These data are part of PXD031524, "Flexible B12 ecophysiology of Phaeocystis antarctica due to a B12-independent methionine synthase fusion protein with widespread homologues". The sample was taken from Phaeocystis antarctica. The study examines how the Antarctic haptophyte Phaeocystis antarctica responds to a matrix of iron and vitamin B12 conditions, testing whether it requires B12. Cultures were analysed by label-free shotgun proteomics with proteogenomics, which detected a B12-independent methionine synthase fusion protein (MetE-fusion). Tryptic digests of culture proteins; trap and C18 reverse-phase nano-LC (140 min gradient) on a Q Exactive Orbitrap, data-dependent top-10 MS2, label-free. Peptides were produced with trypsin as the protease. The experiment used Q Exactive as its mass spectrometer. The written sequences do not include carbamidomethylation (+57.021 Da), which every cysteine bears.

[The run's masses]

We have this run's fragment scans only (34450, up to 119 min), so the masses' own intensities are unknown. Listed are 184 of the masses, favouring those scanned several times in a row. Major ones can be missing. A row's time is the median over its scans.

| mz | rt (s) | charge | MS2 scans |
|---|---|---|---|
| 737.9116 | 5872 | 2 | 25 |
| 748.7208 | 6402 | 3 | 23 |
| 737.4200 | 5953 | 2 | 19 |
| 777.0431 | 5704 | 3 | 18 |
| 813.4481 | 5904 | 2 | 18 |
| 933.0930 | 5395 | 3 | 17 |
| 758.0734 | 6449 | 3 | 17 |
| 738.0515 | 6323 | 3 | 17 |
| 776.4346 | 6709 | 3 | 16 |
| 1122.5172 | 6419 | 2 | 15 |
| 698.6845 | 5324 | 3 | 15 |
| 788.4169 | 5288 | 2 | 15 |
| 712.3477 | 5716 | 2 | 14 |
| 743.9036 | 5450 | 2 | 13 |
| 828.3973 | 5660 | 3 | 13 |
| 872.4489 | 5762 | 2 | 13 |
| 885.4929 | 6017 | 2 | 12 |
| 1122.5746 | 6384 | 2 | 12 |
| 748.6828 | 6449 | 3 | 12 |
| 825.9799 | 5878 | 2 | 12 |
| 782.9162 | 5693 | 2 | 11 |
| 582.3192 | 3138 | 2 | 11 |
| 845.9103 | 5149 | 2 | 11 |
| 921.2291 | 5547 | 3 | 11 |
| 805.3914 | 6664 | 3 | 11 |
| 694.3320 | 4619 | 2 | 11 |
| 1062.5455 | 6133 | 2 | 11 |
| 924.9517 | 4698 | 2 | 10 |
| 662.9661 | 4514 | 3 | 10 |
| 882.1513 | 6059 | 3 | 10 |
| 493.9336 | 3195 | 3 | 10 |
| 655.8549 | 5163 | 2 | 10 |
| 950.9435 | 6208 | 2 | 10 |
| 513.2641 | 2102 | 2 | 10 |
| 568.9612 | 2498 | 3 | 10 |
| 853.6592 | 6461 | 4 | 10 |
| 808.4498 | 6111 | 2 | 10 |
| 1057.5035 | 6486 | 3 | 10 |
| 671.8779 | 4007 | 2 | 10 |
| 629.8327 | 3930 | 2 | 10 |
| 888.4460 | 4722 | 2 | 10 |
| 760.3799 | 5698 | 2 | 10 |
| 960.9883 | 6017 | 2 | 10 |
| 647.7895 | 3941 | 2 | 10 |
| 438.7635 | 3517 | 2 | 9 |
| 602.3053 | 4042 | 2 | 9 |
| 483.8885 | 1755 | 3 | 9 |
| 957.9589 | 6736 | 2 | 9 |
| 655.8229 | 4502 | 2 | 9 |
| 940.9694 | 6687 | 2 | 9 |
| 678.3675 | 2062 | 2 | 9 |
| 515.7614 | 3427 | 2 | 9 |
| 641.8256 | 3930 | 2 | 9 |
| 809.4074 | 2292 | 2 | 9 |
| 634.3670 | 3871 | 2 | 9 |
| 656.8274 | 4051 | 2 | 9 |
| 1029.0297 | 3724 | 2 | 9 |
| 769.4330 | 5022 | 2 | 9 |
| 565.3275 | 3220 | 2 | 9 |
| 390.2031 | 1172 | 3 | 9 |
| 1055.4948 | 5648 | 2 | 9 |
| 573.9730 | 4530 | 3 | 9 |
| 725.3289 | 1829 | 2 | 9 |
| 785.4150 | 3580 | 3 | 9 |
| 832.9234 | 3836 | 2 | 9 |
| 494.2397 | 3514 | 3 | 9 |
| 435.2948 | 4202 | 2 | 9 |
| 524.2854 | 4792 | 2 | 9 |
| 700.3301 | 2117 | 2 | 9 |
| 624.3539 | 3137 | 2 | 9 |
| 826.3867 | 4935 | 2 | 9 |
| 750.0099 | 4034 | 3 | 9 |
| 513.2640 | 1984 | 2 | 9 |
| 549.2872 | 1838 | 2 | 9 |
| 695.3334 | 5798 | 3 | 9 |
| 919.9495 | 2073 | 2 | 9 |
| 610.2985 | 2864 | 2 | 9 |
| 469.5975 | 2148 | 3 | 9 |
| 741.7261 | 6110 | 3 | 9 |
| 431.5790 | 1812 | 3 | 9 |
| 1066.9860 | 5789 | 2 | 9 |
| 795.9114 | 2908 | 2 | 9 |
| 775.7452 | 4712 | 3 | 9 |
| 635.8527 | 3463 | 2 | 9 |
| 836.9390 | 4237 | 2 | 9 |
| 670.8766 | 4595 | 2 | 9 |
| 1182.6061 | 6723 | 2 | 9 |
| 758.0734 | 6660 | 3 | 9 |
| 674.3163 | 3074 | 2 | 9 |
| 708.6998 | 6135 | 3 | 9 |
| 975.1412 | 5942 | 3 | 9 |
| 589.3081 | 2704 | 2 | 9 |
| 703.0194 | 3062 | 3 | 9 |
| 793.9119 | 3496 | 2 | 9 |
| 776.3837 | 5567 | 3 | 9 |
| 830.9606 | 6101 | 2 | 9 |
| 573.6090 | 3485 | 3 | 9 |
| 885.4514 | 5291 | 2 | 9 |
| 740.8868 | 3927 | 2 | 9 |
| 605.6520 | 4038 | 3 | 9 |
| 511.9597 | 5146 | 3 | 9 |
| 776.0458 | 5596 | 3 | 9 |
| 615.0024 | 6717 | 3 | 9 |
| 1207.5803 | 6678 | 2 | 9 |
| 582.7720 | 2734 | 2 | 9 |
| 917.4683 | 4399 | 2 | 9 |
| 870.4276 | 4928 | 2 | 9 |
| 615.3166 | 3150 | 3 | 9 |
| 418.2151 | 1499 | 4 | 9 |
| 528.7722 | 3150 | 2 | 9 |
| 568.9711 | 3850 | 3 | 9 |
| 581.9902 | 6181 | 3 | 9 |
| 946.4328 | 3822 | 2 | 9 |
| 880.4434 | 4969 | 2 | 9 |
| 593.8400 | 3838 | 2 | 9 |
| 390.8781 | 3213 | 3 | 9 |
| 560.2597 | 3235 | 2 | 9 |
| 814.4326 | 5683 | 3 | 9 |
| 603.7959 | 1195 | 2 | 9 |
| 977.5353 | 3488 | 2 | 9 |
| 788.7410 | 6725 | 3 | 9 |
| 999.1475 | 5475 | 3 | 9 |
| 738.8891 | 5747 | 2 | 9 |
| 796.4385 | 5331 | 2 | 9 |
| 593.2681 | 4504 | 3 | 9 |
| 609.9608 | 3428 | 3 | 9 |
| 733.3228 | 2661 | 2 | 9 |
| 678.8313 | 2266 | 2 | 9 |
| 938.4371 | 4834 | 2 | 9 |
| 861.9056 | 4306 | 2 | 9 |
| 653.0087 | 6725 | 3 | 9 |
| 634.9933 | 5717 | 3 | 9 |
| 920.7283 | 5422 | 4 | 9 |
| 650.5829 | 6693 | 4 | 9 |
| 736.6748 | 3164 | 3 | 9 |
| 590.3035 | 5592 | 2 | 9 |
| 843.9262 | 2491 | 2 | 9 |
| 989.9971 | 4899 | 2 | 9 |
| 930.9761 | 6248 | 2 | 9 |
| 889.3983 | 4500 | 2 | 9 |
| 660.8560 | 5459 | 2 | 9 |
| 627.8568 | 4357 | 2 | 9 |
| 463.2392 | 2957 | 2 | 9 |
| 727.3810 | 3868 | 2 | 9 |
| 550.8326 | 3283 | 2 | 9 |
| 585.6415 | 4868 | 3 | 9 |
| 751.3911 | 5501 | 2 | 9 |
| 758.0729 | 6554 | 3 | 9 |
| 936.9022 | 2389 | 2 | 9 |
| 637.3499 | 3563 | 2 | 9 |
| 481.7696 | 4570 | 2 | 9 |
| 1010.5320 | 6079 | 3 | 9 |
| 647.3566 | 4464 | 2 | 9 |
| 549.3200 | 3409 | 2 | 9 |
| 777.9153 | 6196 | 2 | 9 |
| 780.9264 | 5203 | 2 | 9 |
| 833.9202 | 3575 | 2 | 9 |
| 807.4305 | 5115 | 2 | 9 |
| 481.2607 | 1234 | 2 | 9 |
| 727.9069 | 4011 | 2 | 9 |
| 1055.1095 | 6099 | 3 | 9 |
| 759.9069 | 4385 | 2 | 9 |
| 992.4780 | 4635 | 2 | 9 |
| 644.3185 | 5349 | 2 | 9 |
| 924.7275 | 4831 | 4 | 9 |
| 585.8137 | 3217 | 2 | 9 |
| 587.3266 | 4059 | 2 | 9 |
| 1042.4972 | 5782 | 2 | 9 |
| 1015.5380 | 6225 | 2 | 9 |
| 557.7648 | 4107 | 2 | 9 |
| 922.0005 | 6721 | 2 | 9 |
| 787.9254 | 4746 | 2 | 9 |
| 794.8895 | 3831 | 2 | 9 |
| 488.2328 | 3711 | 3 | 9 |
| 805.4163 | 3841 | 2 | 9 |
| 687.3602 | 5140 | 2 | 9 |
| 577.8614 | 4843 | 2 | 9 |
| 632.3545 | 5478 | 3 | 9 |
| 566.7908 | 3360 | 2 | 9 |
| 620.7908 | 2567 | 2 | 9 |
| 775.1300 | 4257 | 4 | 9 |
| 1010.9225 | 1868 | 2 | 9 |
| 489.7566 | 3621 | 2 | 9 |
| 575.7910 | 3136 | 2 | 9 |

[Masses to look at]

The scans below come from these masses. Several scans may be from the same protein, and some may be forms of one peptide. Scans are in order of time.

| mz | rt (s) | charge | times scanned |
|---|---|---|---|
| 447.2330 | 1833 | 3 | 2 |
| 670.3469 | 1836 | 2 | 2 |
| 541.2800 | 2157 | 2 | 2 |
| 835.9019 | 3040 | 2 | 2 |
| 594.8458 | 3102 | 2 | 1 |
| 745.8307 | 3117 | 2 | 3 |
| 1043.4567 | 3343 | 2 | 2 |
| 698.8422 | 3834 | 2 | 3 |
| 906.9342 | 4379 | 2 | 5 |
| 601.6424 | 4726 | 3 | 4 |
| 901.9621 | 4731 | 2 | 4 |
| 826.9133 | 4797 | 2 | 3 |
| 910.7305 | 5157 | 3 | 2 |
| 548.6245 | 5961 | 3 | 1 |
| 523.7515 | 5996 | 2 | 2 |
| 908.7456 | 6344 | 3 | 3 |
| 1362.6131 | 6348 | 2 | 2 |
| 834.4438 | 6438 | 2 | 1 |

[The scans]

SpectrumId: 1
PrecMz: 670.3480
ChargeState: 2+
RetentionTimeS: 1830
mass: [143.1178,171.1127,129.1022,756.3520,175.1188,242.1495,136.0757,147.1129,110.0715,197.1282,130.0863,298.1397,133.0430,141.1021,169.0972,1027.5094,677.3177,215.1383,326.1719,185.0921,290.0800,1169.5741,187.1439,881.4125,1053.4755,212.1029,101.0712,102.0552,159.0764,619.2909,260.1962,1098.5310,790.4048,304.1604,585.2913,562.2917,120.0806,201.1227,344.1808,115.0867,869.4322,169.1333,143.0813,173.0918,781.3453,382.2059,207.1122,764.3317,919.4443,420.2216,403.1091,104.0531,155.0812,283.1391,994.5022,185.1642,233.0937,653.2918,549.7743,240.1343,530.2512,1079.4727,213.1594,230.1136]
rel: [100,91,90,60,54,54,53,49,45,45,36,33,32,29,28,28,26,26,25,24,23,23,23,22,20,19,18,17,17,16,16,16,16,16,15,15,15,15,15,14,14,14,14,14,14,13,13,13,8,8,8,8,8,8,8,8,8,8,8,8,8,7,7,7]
Peak identities: 147.1129 [y1 +K], 260.1962 [y2 +L], 619.2909 [y5 +DDE], 756.3520 [y6 +H], 869.4322 [y7 +L], 1027.5094 [y9 +SA], 1098.5310 [y10 +A], 549.7743 [y10^2+], 1169.5741 [y11 +A], 585.2913 [y11^2+], 171.1127 [b2 +AV], 242.1495 [b3 +A], 129.1022 [y1-H2O], 130.0863 [y1-NH3], 382.2059 [b5-H2O], 143.1178 [a2], 212.1029 [int. AAS-H2O], 230.1136 [int. AAS], 102.0552 [E immonium], 110.0715 [H immonium]
Sequence: AVAASALHDDELK, almost certain, 99%
From: Uncharacterized protein (PANT1444_LOCUS6534, A0A7S0EF01)

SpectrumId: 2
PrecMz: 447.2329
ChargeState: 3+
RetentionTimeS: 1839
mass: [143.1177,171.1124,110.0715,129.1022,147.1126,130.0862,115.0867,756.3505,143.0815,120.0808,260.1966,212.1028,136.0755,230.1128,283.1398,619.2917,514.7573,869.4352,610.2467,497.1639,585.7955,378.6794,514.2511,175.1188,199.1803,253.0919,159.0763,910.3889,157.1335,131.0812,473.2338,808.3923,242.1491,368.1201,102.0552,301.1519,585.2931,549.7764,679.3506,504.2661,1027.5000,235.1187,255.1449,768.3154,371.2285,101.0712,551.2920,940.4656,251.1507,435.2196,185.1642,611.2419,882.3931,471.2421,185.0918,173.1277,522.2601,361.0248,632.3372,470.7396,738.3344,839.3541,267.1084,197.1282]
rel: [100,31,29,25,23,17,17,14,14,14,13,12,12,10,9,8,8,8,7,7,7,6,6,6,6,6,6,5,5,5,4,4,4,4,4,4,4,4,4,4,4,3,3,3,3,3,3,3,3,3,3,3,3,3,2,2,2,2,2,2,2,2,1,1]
Same neutral mass as scan 1, in a different charge state and at about the same time. The peaks in common include scan 1's y1, y2, y5, y6, y7, y9, y10^2+ and y11^2+.
Peak identities: 147.1126 [y1 +K], 260.1966 [y2 +L], 504.2661 [y4 +DE], 619.2917 [y5 +D], 756.3505 [y6 +H], 378.6794 [y6^2+], 869.4352 [y7 +L], 435.2196 [y7^2+], 940.4656 [y8 +A], 470.7396 [y8^2+], 1027.5000 [y9 +S], 514.2511 [y9^2+], 549.7764 [y10^2+ +A], 585.2931 [y11^2+ +A], 171.1124 [b2 +AV], 242.1491 [b3 +A], 129.1022 [y1-H2O], 130.0862 [y1-NH3], 371.2285 [y3-H2O], 738.3344 [y6-H2O], 143.1177 [a2], 115.0867 [int. AA-CO], 131.0812 [int. AS-CO], 143.0815 [int. AA], 159.0763 [int. AS], 212.1028 [int. AAS-H2O], 230.1128 [int. AAS], 251.1507 [int. LH], 253.0919 [int. HD], 301.1519 [int. AASA], 368.1201 [int. HDD], 497.1639 [int. HDDE], 102.0552 [E immonium], 110.0715 [H immonium]
Sequence: AVAASALHDDELK, almost certain, 99%
From: Uncharacterized protein (PANT1444_LOCUS6534, A0A7S0EF01)

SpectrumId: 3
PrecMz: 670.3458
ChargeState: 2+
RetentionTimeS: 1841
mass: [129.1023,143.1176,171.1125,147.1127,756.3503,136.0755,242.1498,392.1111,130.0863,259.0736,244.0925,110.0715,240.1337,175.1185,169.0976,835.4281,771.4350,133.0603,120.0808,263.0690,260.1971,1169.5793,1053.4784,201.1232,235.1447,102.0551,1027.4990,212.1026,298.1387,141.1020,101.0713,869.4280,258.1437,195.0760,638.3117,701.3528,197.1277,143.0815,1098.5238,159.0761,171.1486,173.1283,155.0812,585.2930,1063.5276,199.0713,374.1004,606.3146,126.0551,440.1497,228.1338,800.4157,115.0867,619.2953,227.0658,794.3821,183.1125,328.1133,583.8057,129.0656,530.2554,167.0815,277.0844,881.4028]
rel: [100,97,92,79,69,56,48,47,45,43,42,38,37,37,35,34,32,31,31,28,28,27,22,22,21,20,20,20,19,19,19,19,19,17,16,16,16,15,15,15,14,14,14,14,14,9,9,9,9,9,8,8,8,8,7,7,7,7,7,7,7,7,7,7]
Same neutral mass as scan 2, at another charge and at about the same time. The peaks in common include that scan's b3, y1, y2, y5, y6, y7, y9 and y11^2+.
Peak identities: 147.1127 [y1 +K], 260.1971 [y2 +L], 619.2953 [y5 +DDE], 756.3503 [y6 +H], 869.4280 [y7 +L], 1027.4990 [y9 +SA], 1169.5793 [y11 +AA], 585.2930 [y11^2+], 171.1125 [b2 +AV], 242.1498 [b3 +A], 129.1023 [y1-H2O], 130.0863 [y1-NH3], 143.1176 [a2], 102.0551 [E immonium], 110.0715 [H immonium]
Sequence: AVAASALHDDELK, almost certain, 99%
From: Uncharacterized protein (PANT1444_LOCUS6534, A0A7S0EF01)

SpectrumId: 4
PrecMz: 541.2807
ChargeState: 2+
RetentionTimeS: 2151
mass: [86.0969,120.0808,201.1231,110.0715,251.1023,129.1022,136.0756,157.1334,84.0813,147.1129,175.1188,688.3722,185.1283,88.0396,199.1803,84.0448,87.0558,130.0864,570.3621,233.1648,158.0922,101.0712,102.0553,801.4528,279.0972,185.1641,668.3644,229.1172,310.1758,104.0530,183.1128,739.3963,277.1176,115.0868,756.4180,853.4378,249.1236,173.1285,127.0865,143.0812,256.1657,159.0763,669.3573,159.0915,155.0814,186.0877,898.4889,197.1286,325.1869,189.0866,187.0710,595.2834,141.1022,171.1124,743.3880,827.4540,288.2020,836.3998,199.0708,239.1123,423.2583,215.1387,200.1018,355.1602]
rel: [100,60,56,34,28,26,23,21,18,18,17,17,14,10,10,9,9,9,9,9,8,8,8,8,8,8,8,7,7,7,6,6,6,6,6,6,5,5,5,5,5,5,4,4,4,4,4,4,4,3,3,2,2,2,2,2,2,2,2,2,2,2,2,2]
Peak identities: 147.1129 [y1 +K], 310.1758 [y2 +Y], 423.2583 [y3 +L], 668.3644 [y6 +GTS], 739.3963 [y7 +A], 853.4378 [y8 +N], 229.1172 [b2 +DL], 129.1022 [y1-H2O], 130.0864 [y1-NH3], 88.0396 [a1], 201.1231 [a2], 84.0813 [K-NH3 immonium], 86.0969 [L/I immonium], 87.0558 [N immonium], 136.0756 [Y immonium]
Sequence: DLNAGTSLYK, almost certain, 99%
From: V-type proton ATPase subunit a (PANT1444_LOCUS8176, A0A7S0EJA6)

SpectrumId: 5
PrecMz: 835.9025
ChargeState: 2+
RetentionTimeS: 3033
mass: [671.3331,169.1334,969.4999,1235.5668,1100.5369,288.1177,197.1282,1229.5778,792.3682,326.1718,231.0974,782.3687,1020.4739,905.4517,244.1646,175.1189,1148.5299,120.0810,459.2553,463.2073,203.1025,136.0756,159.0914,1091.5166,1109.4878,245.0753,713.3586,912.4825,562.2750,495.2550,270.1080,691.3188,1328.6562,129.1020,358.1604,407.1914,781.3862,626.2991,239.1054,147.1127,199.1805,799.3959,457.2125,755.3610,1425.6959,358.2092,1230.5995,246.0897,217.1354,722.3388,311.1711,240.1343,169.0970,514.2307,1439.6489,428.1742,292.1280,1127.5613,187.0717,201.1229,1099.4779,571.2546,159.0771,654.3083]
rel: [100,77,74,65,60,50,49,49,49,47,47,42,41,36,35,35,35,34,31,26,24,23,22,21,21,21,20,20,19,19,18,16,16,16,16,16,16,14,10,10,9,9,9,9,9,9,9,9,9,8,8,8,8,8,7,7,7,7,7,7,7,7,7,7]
Peak identities: 147.1127 [y1 +K], 244.1646 [y2 +P], 358.2092 [y3 +N], 459.2553 [y4 +T], 671.3331 [y6 +PD], 799.3959 [y7 +Q], 912.4825 [y8 +I], 969.4999 [y9 +G], 1100.5369 [y10 +M], 1229.5778 [y11 +E], 1328.6562 [y12 +V], 1425.6959 [y13 +P], 713.3586 [y13^2+], 246.0897 [b3 +GGM], 571.2546 [b6 +PVE], 129.1020 [y1-H2O], 654.3083 [y6-NH3], 781.3862 [y7-H2O], 782.3687 [y7-NH3], 326.1718 [int. PVE], 428.1742 [int. PDTN], 457.2125 [int. MPVE], 514.2307 [int. PVEMG]
Sequence: GGMPVEMGIQPDTNPK, highly likely, 90%
From: Uncharacterized protein (PANT1444_LOCUS6534, A0A7S0EF01)
Probably co-isolated: TEGFSGADITEVCQR (2+, m/z 835.38): 175.1189 [y1], 231.0974 [b2], 288.1177 [b3], 463.2073 [y3], 562.2750 [y4], 691.3188 [y5], 792.3682 [y6], 905.4517 [y7], 1020.4739 [y8], 1091.5166 [y9], 1148.5299 [y10], 1235.5668 [y11], 1439.6489 [y13]

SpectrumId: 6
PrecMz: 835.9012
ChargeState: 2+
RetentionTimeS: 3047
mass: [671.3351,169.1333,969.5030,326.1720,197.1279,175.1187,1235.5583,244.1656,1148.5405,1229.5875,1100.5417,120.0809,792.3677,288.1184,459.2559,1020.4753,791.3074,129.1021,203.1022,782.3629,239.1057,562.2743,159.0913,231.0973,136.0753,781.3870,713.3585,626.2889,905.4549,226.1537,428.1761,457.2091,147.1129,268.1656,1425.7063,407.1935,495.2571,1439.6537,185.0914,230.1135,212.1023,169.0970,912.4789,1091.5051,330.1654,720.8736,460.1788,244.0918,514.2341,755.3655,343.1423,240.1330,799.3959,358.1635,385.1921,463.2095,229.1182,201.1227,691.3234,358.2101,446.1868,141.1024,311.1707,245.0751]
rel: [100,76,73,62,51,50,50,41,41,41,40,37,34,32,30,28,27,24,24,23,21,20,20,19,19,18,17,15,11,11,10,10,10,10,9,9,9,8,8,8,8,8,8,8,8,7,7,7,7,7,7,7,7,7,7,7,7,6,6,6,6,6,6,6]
The same precursor as scan 5 and at about the same time. Shared peaks include that scan's y6, y7, y8, y9, y10, y11, y13 and y13^2+.
Peak identities: 147.1129 [y1 +K], 244.1656 [y2 +P], 358.2101 [y3 +N], 459.2559 [y4 +T], 671.3351 [y6 +PD], 799.3959 [y7 +Q], 912.4789 [y8 +I], 969.5030 [y9 +G], 1100.5417 [y10 +M], 1229.5875 [y11 +E], 1425.7063 [y13 +PV], 713.3585 [y13^2+], 343.1423 [b4], 129.1021 [y1-H2O], 226.1537 [y2-H2O], 781.3870 [y7-H2O], 782.3629 [y7-NH3], 326.1720 [int. PVE], 385.1921 [int. GMPV], 428.1761 [int. PDTN], 457.2091 [int. MPVE], 514.2341 [int. PVEMG]
Sequence: GGMPVEMGIQPDTNPK, almost certain, 99%
From: Uncharacterized protein (PANT1444_LOCUS6534, A0A7S0EF01)
Probably co-isolated: TEGFSGADITEVCQR (2+, m/z 835.38): 175.1187 [y1], 231.0973 [b2], 288.1184 [b3], 463.2095 [y3], 562.2743 [y4], 691.3234 [y5], 792.3677 [y6], 905.4549 [y7], 1020.4753 [y8], 1148.5405 [y10], 1439.6537 [y13]

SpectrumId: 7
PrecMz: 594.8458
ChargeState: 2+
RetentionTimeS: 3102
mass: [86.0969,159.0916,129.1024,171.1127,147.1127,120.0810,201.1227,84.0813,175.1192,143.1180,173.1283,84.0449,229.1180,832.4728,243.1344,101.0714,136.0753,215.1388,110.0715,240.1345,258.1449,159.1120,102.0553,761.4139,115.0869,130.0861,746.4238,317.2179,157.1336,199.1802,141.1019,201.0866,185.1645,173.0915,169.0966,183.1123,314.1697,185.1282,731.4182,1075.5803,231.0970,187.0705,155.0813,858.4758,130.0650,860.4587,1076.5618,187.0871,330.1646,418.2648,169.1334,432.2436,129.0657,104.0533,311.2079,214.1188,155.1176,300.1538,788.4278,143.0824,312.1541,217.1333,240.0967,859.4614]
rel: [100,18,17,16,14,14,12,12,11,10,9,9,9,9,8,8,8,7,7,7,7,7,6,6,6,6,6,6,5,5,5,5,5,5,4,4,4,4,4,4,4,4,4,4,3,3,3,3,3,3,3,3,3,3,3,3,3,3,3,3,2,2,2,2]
Peak identities: 147.1127 [y1 +K], 317.2179 [y3 +AV], 418.2648 [y4 +T], 731.4182 [y7 +EAI], 832.4728 [y8 +T], 171.1127 [b2 +IG], 258.1449 [b3 +S], 129.1024 [y1-H2O], 130.0861 [y1-NH3], 240.1345 [b3-H2O], 143.1180 [a2], 312.1541 [int. VTE-H2O], 314.1697 [int. EAI], 330.1646 [int. VTE], 84.0449 [E-H2O immonium], 84.0813 [K-NH3 immonium], 86.0969 [L/I immonium], 102.0553 [E immonium]
Sequence: IGSVTEAITAVK, almost certain, 99%
From: phosphopyruvate hydratase (PANT1444_LOCUS16980, A0A7S0F5S4)

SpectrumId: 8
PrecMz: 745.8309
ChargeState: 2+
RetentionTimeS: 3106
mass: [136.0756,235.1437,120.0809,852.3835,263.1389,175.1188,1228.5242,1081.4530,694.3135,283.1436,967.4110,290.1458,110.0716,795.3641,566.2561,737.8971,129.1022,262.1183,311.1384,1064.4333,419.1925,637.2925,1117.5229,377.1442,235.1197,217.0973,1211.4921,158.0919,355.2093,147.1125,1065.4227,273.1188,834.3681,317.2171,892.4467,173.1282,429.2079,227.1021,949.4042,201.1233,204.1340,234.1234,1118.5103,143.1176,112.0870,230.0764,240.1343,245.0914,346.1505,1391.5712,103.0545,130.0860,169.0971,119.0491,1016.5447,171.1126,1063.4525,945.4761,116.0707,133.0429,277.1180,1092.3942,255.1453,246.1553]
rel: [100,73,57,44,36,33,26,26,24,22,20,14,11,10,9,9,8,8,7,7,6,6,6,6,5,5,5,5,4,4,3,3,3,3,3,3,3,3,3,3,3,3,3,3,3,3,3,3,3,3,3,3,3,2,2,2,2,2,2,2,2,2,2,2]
Peak identities: 175.1188 [y1 +R], 290.1458 [y2 +D], 419.1925 [y3 +E], 566.2561 [y4 +F], 637.2925 [y5 +A], 694.3135 [y6 +G], 795.3641 [y7 +T], 852.3835 [y8 +G], 967.4110 [y9 +D], 1081.4530 [y10 +N], 1228.5242 [y11 +F], 263.1389 [b2 +VY], 158.0919 [y1-NH3], 273.1188 [y2-NH3], 834.3681 [y8-H2O], 949.4042 [y9-H2O], 1063.4525 [y10-H2O], 1064.4333 [y10-NH3], 1211.4921 [y11-NH3], 235.1437 [a2], 230.0764 [int. ND], 234.1234 [int. FN-CO], 262.1183 [int. FN], 277.1180 [int. FE], 283.1436 [int. YF-CO], 311.1384 [int. YF], 377.1442 [int. FND], 112.0870 [R-NH3 immonium], 120.0809 [F immonium], 136.0756 [Y immonium]
Sequence: VYFNDGTGAFEDR, almost certain, 99%
From: VCBS repeat-containing protein (PANT1444_LOCUS16041, A0A7S0F2Q9)

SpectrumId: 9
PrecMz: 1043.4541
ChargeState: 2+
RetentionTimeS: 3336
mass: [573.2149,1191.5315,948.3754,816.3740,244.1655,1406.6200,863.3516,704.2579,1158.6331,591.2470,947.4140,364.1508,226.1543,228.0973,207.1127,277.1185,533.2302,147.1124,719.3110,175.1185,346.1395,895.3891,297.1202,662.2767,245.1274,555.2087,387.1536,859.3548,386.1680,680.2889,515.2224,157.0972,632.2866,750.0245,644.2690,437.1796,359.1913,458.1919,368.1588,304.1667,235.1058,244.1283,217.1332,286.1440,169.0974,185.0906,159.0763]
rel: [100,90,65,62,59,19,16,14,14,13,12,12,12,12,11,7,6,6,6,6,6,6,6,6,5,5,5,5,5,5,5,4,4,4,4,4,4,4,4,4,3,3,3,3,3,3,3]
Peak identities: 147.1124 [y1 +K], 244.1655 [y2 +P], 359.1913 [y3 +D], 632.2866 [y6 +SDA], 719.3110 [y7 +S], 816.3740 [y8 +P], 947.4140 [y9 +M], 1191.5315 [y11 +PF], 1406.6200 [y13 +SQ], 159.0763 [b2 +AS], 680.2889 [b7], 226.1543 [y2-H2O], 386.1680 [b5-H2O], 533.2302 [b6-H2O], 662.2767 [b7-H2O], 157.0972 [int. PS-CO], 185.0906 [int. PS], 207.1127 [int. SF-CO], 217.1332 [int. PF-CO], 235.1058 [int. SF], 245.1274 [int. PF], 277.1185 [int. FE], 346.1395 [int. SFE-H2O], 364.1508 [int. SFE], 387.1536 [int. PSSD], 573.2149 [int. PSSDAD]
Sequence: ASGTSFESQPFMPSSDADPK, almost certain, 99%
From: Uncharacterized protein (PANT1444_LOCUS6534, A0A7S0EF01)

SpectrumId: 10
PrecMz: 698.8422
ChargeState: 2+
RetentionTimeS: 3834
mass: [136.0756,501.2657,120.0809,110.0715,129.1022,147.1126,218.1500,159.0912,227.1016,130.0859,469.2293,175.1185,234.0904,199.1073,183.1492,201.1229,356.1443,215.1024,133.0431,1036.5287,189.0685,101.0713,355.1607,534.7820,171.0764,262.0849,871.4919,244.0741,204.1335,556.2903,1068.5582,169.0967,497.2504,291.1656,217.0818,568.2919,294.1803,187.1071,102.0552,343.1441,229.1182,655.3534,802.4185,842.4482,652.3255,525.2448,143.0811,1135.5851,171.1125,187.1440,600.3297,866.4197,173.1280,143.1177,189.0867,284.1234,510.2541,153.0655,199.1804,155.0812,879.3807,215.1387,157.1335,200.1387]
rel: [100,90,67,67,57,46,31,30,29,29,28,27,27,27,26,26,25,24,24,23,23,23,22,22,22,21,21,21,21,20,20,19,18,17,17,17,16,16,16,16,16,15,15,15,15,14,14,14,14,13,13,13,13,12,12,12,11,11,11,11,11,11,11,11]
Peak identities: 147.1126 [y1 +K], 294.1803 [y2 +F], 510.2541 [y4 +SE], 652.3255 [y6 +AA], 866.4197 [y8 +DV], 1036.5287 [y10 +GL], 1135.5851 [y11 +V], 262.0849 [b2 +CT], 129.1022 [y1-H2O], 130.0859 [y1-NH3], 244.0741 [b2-H2O], 343.1441 [b3-H2O], 133.0431 [a1], 234.0904 [a2], 102.0552 [E immonium], 120.0809 [F immonium]
Sequence: CTVGLDVAASEFK, almost certain, 99%
From: phosphopyruvate hydratase (PANT1444_LOCUS16980, A0A7S0F5S4)

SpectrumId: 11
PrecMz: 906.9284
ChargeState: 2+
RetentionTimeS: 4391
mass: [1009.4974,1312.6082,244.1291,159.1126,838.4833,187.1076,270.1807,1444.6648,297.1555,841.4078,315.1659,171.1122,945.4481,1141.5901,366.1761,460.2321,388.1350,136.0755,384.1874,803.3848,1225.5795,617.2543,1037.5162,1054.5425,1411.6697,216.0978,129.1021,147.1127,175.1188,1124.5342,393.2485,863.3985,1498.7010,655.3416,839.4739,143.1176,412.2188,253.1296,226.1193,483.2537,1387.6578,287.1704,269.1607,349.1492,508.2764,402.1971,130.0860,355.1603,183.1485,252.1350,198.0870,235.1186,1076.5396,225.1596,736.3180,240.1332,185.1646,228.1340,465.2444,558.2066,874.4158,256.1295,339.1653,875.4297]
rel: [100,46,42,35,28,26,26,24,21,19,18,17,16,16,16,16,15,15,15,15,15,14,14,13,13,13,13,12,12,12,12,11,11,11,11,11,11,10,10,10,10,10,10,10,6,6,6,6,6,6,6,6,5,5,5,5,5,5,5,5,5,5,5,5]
Peak identities: 147.1127 [y1 +K], 393.2485 [y3 +FV], 508.2764 [y4 +D], 655.3416 [y5 +F], 841.4078 [y7 +GE], 1009.4974 [y9 +PA], 1124.5342 [y10 +D], 1225.5795 [y11 +T], 1312.6082 [y12 +S], 1411.6697 [y13 +V], 1498.7010 [y14 +S], 187.1076 [b2 +SV], 244.1291 [b3 +G], 315.1659 [b4 +A], 402.1971 [b5 +S], 129.1021 [y1-H2O], 130.0860 [y1-NH3], 226.1193 [b3-H2O], 297.1555 [b4-H2O], 384.1874 [b5-H2O], 483.2537 [b6-H2O], 159.1126 [a2], 287.1704 [a4], 198.0870 [int. GAS-H2O], 216.0978 [int. GAS], 228.1340 [int. VGA], 355.1603 [int. PAGE], 617.2543 [int. PAGEFD]
Sequence: SVGASVSTDPAGEFDFVK, highly likely, 90%
From: FDF domain-containing protein (PANT1444_LOCUS2292, A0A7S0H7V1)

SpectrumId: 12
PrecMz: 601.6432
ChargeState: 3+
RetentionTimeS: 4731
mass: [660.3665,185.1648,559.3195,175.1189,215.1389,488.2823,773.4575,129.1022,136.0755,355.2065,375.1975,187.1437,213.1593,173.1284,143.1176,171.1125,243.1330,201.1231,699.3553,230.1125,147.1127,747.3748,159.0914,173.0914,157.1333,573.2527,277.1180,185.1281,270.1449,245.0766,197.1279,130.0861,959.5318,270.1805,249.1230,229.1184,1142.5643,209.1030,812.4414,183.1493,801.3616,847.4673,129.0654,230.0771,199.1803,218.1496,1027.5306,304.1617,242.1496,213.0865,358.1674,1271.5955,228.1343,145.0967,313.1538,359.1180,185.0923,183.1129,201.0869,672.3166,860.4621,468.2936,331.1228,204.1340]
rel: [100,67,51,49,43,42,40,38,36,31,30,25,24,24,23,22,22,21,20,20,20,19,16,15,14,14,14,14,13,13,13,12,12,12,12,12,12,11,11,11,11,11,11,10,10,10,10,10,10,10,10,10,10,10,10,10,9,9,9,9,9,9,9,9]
Peak identities: 175.1189 [y1 +R], 304.1617 [y2 +E], 375.1975 [y3 +A], 488.2823 [y4 +L], 559.3195 [y5 +A], 660.3665 [y6 +T], 773.4575 [y7 +L], 215.1389 [b2 +LT], 573.2527 [b5 +NDE], 672.3166 [b6 +V], 801.3616 [b7 +E], 197.1279 [b2-H2O], 187.1437 [a2], 331.1228 [int. TND], 359.1180 [int. NDE]
Sequence: LTNDEVETQLTALAER, almost certain, 99%
From: Proteasome subunit alpha type (PANT1444_LOCUS21007, A0A7S0I597)

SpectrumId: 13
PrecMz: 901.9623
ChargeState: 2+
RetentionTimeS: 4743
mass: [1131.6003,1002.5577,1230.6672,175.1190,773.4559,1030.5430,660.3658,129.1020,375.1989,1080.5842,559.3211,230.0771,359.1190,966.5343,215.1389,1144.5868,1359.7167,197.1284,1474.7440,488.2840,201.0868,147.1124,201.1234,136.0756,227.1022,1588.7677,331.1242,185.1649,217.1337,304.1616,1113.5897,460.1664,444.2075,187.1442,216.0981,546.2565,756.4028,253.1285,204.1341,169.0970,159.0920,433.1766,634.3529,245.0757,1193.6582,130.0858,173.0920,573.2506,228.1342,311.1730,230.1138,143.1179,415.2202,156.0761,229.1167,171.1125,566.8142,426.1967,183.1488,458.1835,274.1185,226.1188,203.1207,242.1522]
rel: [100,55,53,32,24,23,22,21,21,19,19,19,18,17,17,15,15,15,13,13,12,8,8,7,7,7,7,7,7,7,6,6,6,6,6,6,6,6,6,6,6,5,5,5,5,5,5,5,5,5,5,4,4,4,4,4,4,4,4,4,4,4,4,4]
Same neutral mass as scan 12, at another charge and at about the same time. Shared peaks include scan 12's b5, y1, y2, y3, y4, y5, y6 and y7.
Peak identities: 175.1190 [y1 +R], 304.1616 [y2 +E], 375.1989 [y3 +A], 488.2840 [y4 +L], 559.3211 [y5 +A], 660.3658 [y6 +T], 773.4559 [y7 +L], 1002.5577 [y9 +TQ], 1131.6003 [y10 +E], 1230.6672 [y11 +V], 1359.7167 [y12 +E], 1474.7440 [y13 +D], 1588.7677 [y14 +N], 215.1389 [b2 +LT], 444.2075 [b4 +ND], 573.2506 [b5 +E], 1113.5897 [y10-H2O], 197.1284 [b2-H2O], 311.1730 [b3-H2O], 426.1967 [b4-H2O], 187.1442 [a2], 173.0920 [int. TA], 201.0868 [int. AE], 201.1234 [int. EV-CO], 216.0981 [int. TN], 229.1167 [int. EV], 230.0771 [int. ND], 230.1138 [int. TQ], 242.1522 [int. QL], 245.0757 [int. DE], 331.1242 [int. TND], 359.1190 [int. NDE], 460.1664 [int. TNDE]
Sequence: LTNDEVETQLTALAER, almost certain, 99%
From: Proteasome subunit alpha type (PANT1444_LOCUS21007, A0A7S0I597)

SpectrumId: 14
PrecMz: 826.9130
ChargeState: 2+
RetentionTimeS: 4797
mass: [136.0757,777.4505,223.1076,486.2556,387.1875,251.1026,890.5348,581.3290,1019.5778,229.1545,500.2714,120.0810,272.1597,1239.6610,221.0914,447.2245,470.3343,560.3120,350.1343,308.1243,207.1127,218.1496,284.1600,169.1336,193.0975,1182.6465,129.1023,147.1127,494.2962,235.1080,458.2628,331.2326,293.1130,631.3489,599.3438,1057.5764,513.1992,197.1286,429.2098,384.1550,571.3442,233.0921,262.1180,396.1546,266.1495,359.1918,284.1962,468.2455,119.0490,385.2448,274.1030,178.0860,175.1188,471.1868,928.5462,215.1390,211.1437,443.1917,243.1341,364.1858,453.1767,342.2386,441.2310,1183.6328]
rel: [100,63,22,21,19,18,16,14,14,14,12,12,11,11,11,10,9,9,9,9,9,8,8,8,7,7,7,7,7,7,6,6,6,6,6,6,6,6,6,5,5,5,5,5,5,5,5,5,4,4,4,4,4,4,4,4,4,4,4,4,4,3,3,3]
Peak identities: 147.1127 [y1 +K], 218.1496 [y2 +A], 331.2326 [y3 +L], 494.2962 [y4 +Y], 581.3290 [y5 +S], 777.4505 [y7 +PV], 890.5348 [y8 +I], 1019.5778 [y9 +E], 1182.6465 [y10 +Y], 1239.6610 [y11 +G], 251.1026 [b2 +YS], 471.1868 [b4 +YG], 129.1023 [y1-H2O], 233.0921 [b2-H2O], 396.1546 [b3-H2O], 453.1767 [b4-H2O], 223.1076 [a2], 443.1917 [a4], 169.1336 [int. PV-CO], 193.0975 [int. YG-CO], 197.1286 [int. PV], 211.1437 [int. IP], 215.1390 [int. EI-CO], 221.0914 [int. YG], 243.1341 [int. EI], 266.1495 [int. PVS-H2O], 284.1600 [int. PVS], 293.1130 [int. YE], 308.1243 [int. SYG], 350.1343 [int. GYE], 364.1858 [int. SYL], 384.1550 [int. YGY], 447.2245 [int. PVSY], 513.1992 [int. YGYE], 631.3489 [int. PVSYLA], 136.0757 [Y immonium]
Sequence: YSYGYEIPVSYLAK, almost certain, 99%
From: Proteasome subunit alpha type (PANT1444_LOCUS21007, A0A7S0I597)

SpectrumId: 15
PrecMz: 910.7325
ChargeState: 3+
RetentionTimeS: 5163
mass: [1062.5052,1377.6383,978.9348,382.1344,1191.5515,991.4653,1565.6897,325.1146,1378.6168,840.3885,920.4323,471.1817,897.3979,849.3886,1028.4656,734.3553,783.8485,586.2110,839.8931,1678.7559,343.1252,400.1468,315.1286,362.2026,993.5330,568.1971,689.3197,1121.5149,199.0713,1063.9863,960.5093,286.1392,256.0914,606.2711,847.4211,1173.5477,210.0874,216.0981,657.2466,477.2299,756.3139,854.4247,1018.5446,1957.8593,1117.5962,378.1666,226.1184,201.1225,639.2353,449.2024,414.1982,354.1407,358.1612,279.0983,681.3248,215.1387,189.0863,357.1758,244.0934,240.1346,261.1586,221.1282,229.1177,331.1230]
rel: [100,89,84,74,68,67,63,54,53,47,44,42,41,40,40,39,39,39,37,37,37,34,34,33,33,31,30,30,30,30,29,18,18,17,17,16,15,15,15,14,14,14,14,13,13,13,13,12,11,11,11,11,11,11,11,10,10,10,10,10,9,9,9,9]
Peak identities: 362.2026 [y3 +SQK], 477.2299 [y4 +D], 606.2711 [y5 +E], 734.3553 [y6 +K], 849.3886 [y7 +D], 920.4323 [y8 +A], 991.4653 [y9 +A], 1062.5052 [y10 +A], 1191.5515 [y11 +E], 1377.6383 [y12 +W], 689.3197 [y12^2+], 1565.6897 [y14 +GM], 1678.7559 [y15 +L], 839.8931 [y15^2+], 897.3979 [y16^2+ +D], 978.9348 [y17^2+ +Y], 1028.4656 [y18^2+ +V], 1063.9863 [y19^2+ +A], 1121.5149 [y20^2+ +D], 1173.5477 [y11-H2O], 199.0713 [b2-H2O], 256.0914 [b3-H2O], 343.1252 [b4-H2O], 400.1468 [b5-H2O], 471.1817 [b6-H2O], 586.2110 [b7-H2O], 657.2466 [b8-H2O], 756.3139 [b9-H2O], 189.0863 [a2], 201.1225 [int. DL-CO], 216.0981 [int. SQ], 229.1177 [int. DL], 244.0934 [int. GAD], 279.0983 [int. YD], 286.1392 [int. DAV], 315.1286 [int. GADA], 331.1230 [int. DSQ], 357.1758 [int. ADAV], 378.1666 [int. VYD], 449.2024 [int. DAVY], 840.3885 [y15^2+ 13C]
Sequence: ESGSGADAVYDLGMWEAAADKEDSQK, almost certain, 99%
From: phosphopyruvate hydratase (PANT1444_LOCUS16980, A0A7S0F5S4)

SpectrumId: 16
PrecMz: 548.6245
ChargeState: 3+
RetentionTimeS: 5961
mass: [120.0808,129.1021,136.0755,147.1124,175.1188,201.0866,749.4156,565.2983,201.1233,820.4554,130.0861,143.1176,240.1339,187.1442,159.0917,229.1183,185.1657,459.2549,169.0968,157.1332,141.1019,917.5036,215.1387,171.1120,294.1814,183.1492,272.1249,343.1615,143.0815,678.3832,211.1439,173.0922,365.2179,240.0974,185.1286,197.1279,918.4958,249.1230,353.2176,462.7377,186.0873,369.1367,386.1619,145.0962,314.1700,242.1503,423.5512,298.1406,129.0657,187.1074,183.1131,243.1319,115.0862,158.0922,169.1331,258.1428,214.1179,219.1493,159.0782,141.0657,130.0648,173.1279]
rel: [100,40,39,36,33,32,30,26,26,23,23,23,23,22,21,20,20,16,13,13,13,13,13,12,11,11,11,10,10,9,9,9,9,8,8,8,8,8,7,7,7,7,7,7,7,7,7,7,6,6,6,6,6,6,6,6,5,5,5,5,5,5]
Peak identities: 147.1124 [y1 +K], 294.1814 [y2 +F], 365.2179 [y3 +A], 183.1131 [y3^2+], 565.2983 [y5 +AE], 678.3832 [y6 +L], 749.4156 [y7 +A], 820.4554 [y8 +A], 917.5036 [y9 +P], 459.2549 [y9^2+], 229.1183 [b2 +VE], 343.1615 [b3 +N], 129.1021 [y1-H2O], 130.0861 [y1-NH3], 201.1233 [a2], 240.1339 [int. PAA], 272.1249 [int. AAE], 314.1700 [int. AEL], 353.2176 [int. LPAA], 120.0808 [F immonium]
Sequence: VENAAELPAALAEAFK, almost certain, 99%
From: D-alanine--D-alanine ligase C-terminal domain-containing protein (PANT1444_LOCUS17560, A0A7S0HX27)

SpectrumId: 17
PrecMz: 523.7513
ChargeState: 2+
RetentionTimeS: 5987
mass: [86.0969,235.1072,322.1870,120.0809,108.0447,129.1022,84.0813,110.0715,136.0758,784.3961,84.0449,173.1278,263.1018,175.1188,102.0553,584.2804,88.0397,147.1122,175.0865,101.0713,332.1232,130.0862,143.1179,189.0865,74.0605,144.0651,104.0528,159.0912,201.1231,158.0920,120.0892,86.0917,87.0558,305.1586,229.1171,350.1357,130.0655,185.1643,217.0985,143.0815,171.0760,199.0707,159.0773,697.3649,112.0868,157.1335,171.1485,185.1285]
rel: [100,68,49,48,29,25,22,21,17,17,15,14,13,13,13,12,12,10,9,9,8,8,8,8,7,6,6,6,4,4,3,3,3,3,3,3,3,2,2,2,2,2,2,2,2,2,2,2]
Peak identities: 175.1188 [y1 +R], 322.1870 [y2 +F], 584.2804 [y4 +FD], 697.3649 [y5 +I], 784.3961 [y6 +S], 263.1018 [b2 +DF], 350.1357 [b3 +S], 158.0920 [y1-NH3], 305.1586 [y2-NH3], 332.1232 [b3-H2O], 88.0397 [a1], 235.1072 [a2], 173.1278 [int. SI-CO], 201.1231 [int. SI], 86.0969 [L/I immonium], 112.0868 [R-NH3 immonium], 120.0809 [F immonium]
Sequence: DFSIFDFR, almost certain, 99%
From: D-alanine--D-alanine ligase C-terminal domain-containing protein (PANT1444_LOCUS17560, A0A7S0HX27)

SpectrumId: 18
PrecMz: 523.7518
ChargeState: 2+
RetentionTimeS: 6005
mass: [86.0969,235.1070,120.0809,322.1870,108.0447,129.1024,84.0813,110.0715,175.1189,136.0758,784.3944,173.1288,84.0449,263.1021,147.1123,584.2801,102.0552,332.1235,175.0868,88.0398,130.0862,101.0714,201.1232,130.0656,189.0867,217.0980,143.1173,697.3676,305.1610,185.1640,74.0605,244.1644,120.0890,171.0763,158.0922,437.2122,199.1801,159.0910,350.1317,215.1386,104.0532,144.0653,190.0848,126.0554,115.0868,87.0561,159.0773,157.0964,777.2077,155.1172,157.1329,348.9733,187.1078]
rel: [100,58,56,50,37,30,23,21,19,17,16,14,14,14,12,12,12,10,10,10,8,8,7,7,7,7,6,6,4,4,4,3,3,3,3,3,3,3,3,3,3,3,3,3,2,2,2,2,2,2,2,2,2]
The same precursor as scan 17 and at about the same time. Recurring here: scan 17's b2, b3, y1, y2, y4, y5 and y6.
Peak identities: 175.1189 [y1 +R], 322.1870 [y2 +F], 437.2122 [y3 +D], 584.2801 [y4 +F], 697.3676 [y5 +I], 784.3944 [y6 +S], 263.1021 [b2 +DF], 350.1317 [b3 +S], 158.0922 [y1-NH3], 305.1610 [y2-NH3], 332.1235 [b3-H2O], 88.0398 [a1], 235.1070 [a2], 173.1288 [int. SI-CO], 201.1232 [int. SI], 86.0969 [L/I immonium], 120.0809 [F immonium]
Sequence: DFSIFDFR, almost certain, 99%
From: D-alanine--D-alanine ligase C-terminal domain-containing protein (PANT1444_LOCUS17560, A0A7S0HX27)

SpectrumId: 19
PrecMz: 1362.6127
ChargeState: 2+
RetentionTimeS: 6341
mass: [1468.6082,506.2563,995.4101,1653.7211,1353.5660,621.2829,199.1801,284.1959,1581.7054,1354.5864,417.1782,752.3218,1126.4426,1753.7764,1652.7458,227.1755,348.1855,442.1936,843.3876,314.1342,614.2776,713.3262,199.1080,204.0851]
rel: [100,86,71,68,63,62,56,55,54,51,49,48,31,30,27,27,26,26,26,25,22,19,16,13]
Peak identities: 348.1855 [y3 +SNK], 506.2563 [y5 +GT], 621.2829 [y6 +D], 752.3218 [y7 +M], 995.4101 [y9 +NE], 1126.4426 [y10 +M], 1353.5660 [y12 +NL], 1468.6082 [y13 +D], 1581.7054 [y14 +I], 1652.7458 [y15 +A], 1753.7764 [y16 +T], 227.1755 [b2 +IL], 284.1959 [b3 +G], 843.3876 [b8], 199.1801 [a2], 199.1080 [int. PT], 314.1342 [int. DPT], 417.1782 [int. LGMD], 442.1936 [int. PTDQ], 614.2776 [int. PTDQTA]
Sequence: ILGMDPTDQTAIDNLMNEMDGTSNK, almost certain, 99%
From: phosphopyruvate hydratase (PANT1444_LOCUS16980, A0A7S0F5S4)

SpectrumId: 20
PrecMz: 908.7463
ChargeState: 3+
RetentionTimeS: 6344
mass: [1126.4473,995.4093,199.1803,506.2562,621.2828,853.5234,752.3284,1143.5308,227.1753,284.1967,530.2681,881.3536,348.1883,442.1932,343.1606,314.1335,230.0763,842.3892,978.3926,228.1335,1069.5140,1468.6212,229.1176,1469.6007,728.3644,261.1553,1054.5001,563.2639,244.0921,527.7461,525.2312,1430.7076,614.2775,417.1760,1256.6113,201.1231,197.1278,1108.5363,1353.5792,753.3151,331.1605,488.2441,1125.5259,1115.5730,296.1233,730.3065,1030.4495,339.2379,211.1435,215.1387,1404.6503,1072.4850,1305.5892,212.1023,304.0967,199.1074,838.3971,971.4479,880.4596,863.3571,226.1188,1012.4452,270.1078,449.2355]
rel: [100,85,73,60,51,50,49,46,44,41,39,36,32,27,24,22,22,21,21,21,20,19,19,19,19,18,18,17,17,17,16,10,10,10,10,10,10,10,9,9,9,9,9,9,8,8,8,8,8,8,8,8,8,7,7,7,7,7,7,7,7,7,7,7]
The same neutral mass as scan 19, in a different charge state and at about the same time. Recurring here: that scan's y3, y5, y6, y7, y9, y10, y12 and y13.
Peak identities: 261.1553 [y2 +NK], 348.1883 [y3 +S], 449.2355 [y4 +T], 506.2562 [y5 +G], 621.2828 [y6 +D], 752.3284 [y7 +M], 995.4093 [y9 +NE], 1126.4473 [y10 +M], 1353.5792 [y12 +NL], 1468.6212 [y13 +D], 227.1753 [b2 +IL], 284.1967 [b3 +G], 530.2681 [b5 +MD], 728.3644 [b7 +PT], 971.4479 [b9 +DQ], 1072.4850 [b10 +T], 1143.5308 [b11 +A], 1256.6113 [b12 +I], 331.1605 [y3-NH3], 488.2441 [y5-H2O], 863.3571 [y8-H2O], 978.3926 [y9-NH3], 1054.5001 [b10-H2O], 1125.5259 [b11-H2O], 199.1803 [a2], 199.1074 [int. PT], 201.1231 [int. ID-CO], 228.1335 [int. NL], 229.1176 [int. ID], 230.0763 [int. DN], 244.0921 [int. DQ], 296.1233 [int. DPT-H2O], 304.0967 [int. GMD], 314.1335 [int. DPT], 343.1606 [int. IDN], 442.1932 [int. PTDQ], 614.2775 [int. PTDQTA]
Sequence: ILGMDPTDQTAIDNLMNEMDGTSNK, almost certain, 99%
From: phosphopyruvate hydratase (PANT1444_LOCUS16980, A0A7S0F5S4)

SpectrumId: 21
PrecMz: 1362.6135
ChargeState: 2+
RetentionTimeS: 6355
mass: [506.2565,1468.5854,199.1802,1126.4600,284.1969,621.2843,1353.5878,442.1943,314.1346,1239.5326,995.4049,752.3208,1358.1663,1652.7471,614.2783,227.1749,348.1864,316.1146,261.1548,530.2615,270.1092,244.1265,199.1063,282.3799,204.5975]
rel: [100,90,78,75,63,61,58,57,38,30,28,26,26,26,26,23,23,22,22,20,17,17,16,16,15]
The same precursor as scan 19 and at about the same time. Recurring here: scan 19's y5, y6, y7, y9, y10, y12, y13 and y15.
Peak identities: 261.1548 [y2 +NK], 348.1864 [y3 +S], 506.2565 [y5 +GT], 621.2843 [y6 +D], 752.3208 [y7 +M], 995.4049 [y9 +NE], 1126.4600 [y10 +M], 1239.5326 [y11 +L], 1353.5878 [y12 +N], 1468.5854 [y13 +D], 1652.7471 [y15 +AI], 227.1749 [b2 +IL], 284.1969 [b3 +G], 530.2615 [b5 +MD], 244.1265 [y2-NH3], 199.1802 [a2], 199.1063 [int. PT], 314.1346 [int. DPT], 442.1943 [int. PTDQ], 614.2783 [int. PTDQTA]
Sequence: ILGMDPTDQTAIDNLMNEMDGTSNK, almost certain, 99%
From: phosphopyruvate hydratase (PANT1444_LOCUS16980, A0A7S0F5S4)

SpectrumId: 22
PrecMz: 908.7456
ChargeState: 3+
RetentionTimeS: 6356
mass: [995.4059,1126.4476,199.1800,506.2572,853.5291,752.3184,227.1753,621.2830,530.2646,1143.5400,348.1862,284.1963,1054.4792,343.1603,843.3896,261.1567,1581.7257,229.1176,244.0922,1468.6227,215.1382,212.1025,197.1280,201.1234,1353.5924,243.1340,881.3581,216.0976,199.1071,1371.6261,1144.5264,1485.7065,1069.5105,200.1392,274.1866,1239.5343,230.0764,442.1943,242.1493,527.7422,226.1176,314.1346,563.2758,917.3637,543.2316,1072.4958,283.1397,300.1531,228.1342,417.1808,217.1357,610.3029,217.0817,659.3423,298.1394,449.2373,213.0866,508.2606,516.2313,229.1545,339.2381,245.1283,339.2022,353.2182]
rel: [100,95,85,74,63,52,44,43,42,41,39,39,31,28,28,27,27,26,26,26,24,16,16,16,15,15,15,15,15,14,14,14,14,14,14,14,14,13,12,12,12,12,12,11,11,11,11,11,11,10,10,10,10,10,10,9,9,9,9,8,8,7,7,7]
The same precursor as scan 20 and at about the same time. Recurring here: that scan's y4, y5, y6, y7, y9, y10, y12 and y13.
Peak identities: 261.1567 [y2 +NK], 348.1862 [y3 +S], 449.2373 [y4 +T], 506.2572 [y5 +G], 621.2830 [y6 +D], 752.3184 [y7 +M], 881.3581 [y8 +E], 995.4059 [y9 +N], 1126.4476 [y10 +M], 1239.5343 [y11 +L], 1353.5924 [y12 +N], 1468.6227 [y13 +D], 227.1753 [b2 +IL], 284.1963 [b3 +G], 530.2646 [b5 +MD], 843.3896 [b8 +PTD], 1072.4958 [b10 +QT], 1143.5400 [b11 +A], 1371.6261 [b13 +ID], 1485.7065 [b14 +N], 1054.4792 [b10-H2O], 1581.7257 [b15-NH3], 199.1800 [a2], 199.1071 [int. PT], 200.1392 [int. NL-CO], 201.1234 [int. ID-CO], 213.0866 [int. DP], 216.0976 [int. DQ-CO], 217.0817 [int. TD], 228.1342 [int. NL], 229.1176 [int. ID], 230.0764 [int. DN], 244.0922 [int. DQ], 300.1531 [int. AID], 314.1346 [int. DPT], 343.1603 [int. IDN], 417.1808 [int. LGMD], 442.1943 [int. PTDQ]
Sequence: ILGMDPTDQTAIDNLMNEMDGTSNK, almost certain, 99%
From: phosphopyruvate hydratase (PANT1444_LOCUS16980, A0A7S0F5S4)

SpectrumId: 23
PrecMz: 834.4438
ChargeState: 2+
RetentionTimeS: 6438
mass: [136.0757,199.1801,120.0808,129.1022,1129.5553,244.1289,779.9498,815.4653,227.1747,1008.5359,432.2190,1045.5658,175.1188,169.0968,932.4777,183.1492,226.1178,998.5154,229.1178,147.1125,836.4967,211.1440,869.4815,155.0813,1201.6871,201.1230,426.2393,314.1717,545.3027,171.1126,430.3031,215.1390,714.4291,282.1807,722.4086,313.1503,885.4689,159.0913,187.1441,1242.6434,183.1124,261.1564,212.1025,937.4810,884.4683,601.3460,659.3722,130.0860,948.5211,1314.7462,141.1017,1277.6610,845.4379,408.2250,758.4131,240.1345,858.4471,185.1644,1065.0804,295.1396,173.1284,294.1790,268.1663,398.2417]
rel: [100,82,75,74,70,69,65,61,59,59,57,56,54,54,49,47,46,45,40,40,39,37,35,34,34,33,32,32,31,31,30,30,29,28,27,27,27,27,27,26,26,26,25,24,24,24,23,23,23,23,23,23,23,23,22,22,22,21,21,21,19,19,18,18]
Peak identities: 147.1125 [y1 +K], 430.3031 [y4 +GLI], 722.4086 [y6 +YE], 869.4815 [y7 +F], 998.5154 [y8 +E], 1129.5553 [y9 +M], 1242.6434 [y10 +L], 201.1230 [b2 +LS], 426.2393 [b5 +GPA], 129.1022 [y1-H2O], 130.0860 [y1-NH3], 183.1124 [b2-H2O], 240.1345 [b3-H2O], 408.2250 [b5-H2O], 173.1284 [a2], 398.2417 [a5], 226.1178 [int. GPA], 282.1807 [int. PAL], 313.1503 [int. SGPA], 120.0808 [F immonium], 136.0757 [Y immonium]
Sequence: LSGPALMEFYEGLIK, almost certain, 99%
From: phosphopyruvate hydratase (PANT1444_LOCUS16980, A0A7S0F5S4)

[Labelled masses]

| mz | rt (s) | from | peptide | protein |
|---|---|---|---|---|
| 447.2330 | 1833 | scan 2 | AVAASALHDDELK | Uncharacterized protein (A0A7S0EF01) |
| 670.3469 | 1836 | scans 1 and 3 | AVAASALHDDELK | Uncharacterized protein (A0A7S0EF01) |
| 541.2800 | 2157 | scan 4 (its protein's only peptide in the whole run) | DLNAGTSLYK | V-type proton ATPase subunit a (A0A7S0EJA6) (rests on one peptide) |
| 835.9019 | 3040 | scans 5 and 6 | GGMPVEMGIQPDTNPK | Uncharacterized protein (A0A7S0EF01) |
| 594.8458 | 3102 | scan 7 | IGSVTEAITAVK | phosphopyruvate hydratase (A0A7S0F5S4) |
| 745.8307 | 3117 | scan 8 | VYFNDGTGAFEDR | VCBS repeat-containing protein (A0A7S0F2Q9) |
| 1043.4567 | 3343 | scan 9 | ASGTSFESQPFMPSSDADPK | Uncharacterized protein (A0A7S0EF01) |
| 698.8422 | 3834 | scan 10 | CTVGLDVAASEFK | phosphopyruvate hydratase (A0A7S0F5S4) |
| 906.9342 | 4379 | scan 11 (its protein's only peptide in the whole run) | SVGASVSTDPAGEFDFVK | FDF domain-containing protein (A0A7S0H7V1) (rests on one peptide) |
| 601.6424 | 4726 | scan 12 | LTNDEVETQLTALAER | Proteasome subunit alpha type (A0A7S0I597) |
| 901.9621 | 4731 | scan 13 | LTNDEVETQLTALAER | Proteasome subunit alpha type (A0A7S0I597) |
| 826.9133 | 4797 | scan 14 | YSYGYEIPVSYLAK | Proteasome subunit alpha type (A0A7S0I597) |
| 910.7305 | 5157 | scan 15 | ESGSGADAVYDLGMWEAAADKEDSQK | phosphopyruvate hydratase (A0A7S0F5S4) |
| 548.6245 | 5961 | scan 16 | VENAAELPAALAEAFK | D-alanine--D-alanine ligase C-terminal domain-containing protein (A0A7S0HX27) |
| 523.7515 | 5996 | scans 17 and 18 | DFSIFDFR | D-alanine--D-alanine ligase C-terminal domain-containing protein (A0A7S0HX27) |
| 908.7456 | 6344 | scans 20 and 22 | ILGMDPTDQTAIDNLMNEMDGTSNK | phosphopyruvate hydratase (A0A7S0F5S4) |
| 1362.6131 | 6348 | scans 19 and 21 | ILGMDPTDQTAIDNLMNEMDGTSNK | phosphopyruvate hydratase (A0A7S0F5S4) |
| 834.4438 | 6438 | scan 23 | LSGPALMEFYEGLIK | phosphopyruvate hydratase (A0A7S0F5S4) |

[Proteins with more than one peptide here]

- Scans 1, 2, 3, 5, 6 and 9: 3 peptides of Uncharacterized protein (PANT1444_LOCUS6534, A0A7S0EF01). These scans cover residues 202-221, 499-514 and 1000-1012 of its 1226 residues.
- Scans 7, 10, 15, 19, 20, 21, 22 and 23: 5 peptides of phosphopyruvate hydratase (PANT1444_LOCUS16980, A0A7S0F5S4). These scans cover residues 141-165, 301-313, 316-356 and 420-431 of its 451 residues.
- Scans 12, 13 and 14: 2 peptides of Proteasome subunit alpha type (PANT1444_LOCUS21007, A0A7S0I597). These scans cover residues 121-134 and 253-268 of its 277 residues.
- Scans 16, 17 and 18: 2 peptides of D-alanine--D-alanine ligase C-terminal domain-containing protein (PANT1444_LOCUS17560, A0A7S0HX27). These scans cover residues 6-21 and 130-137 of its 141 residues.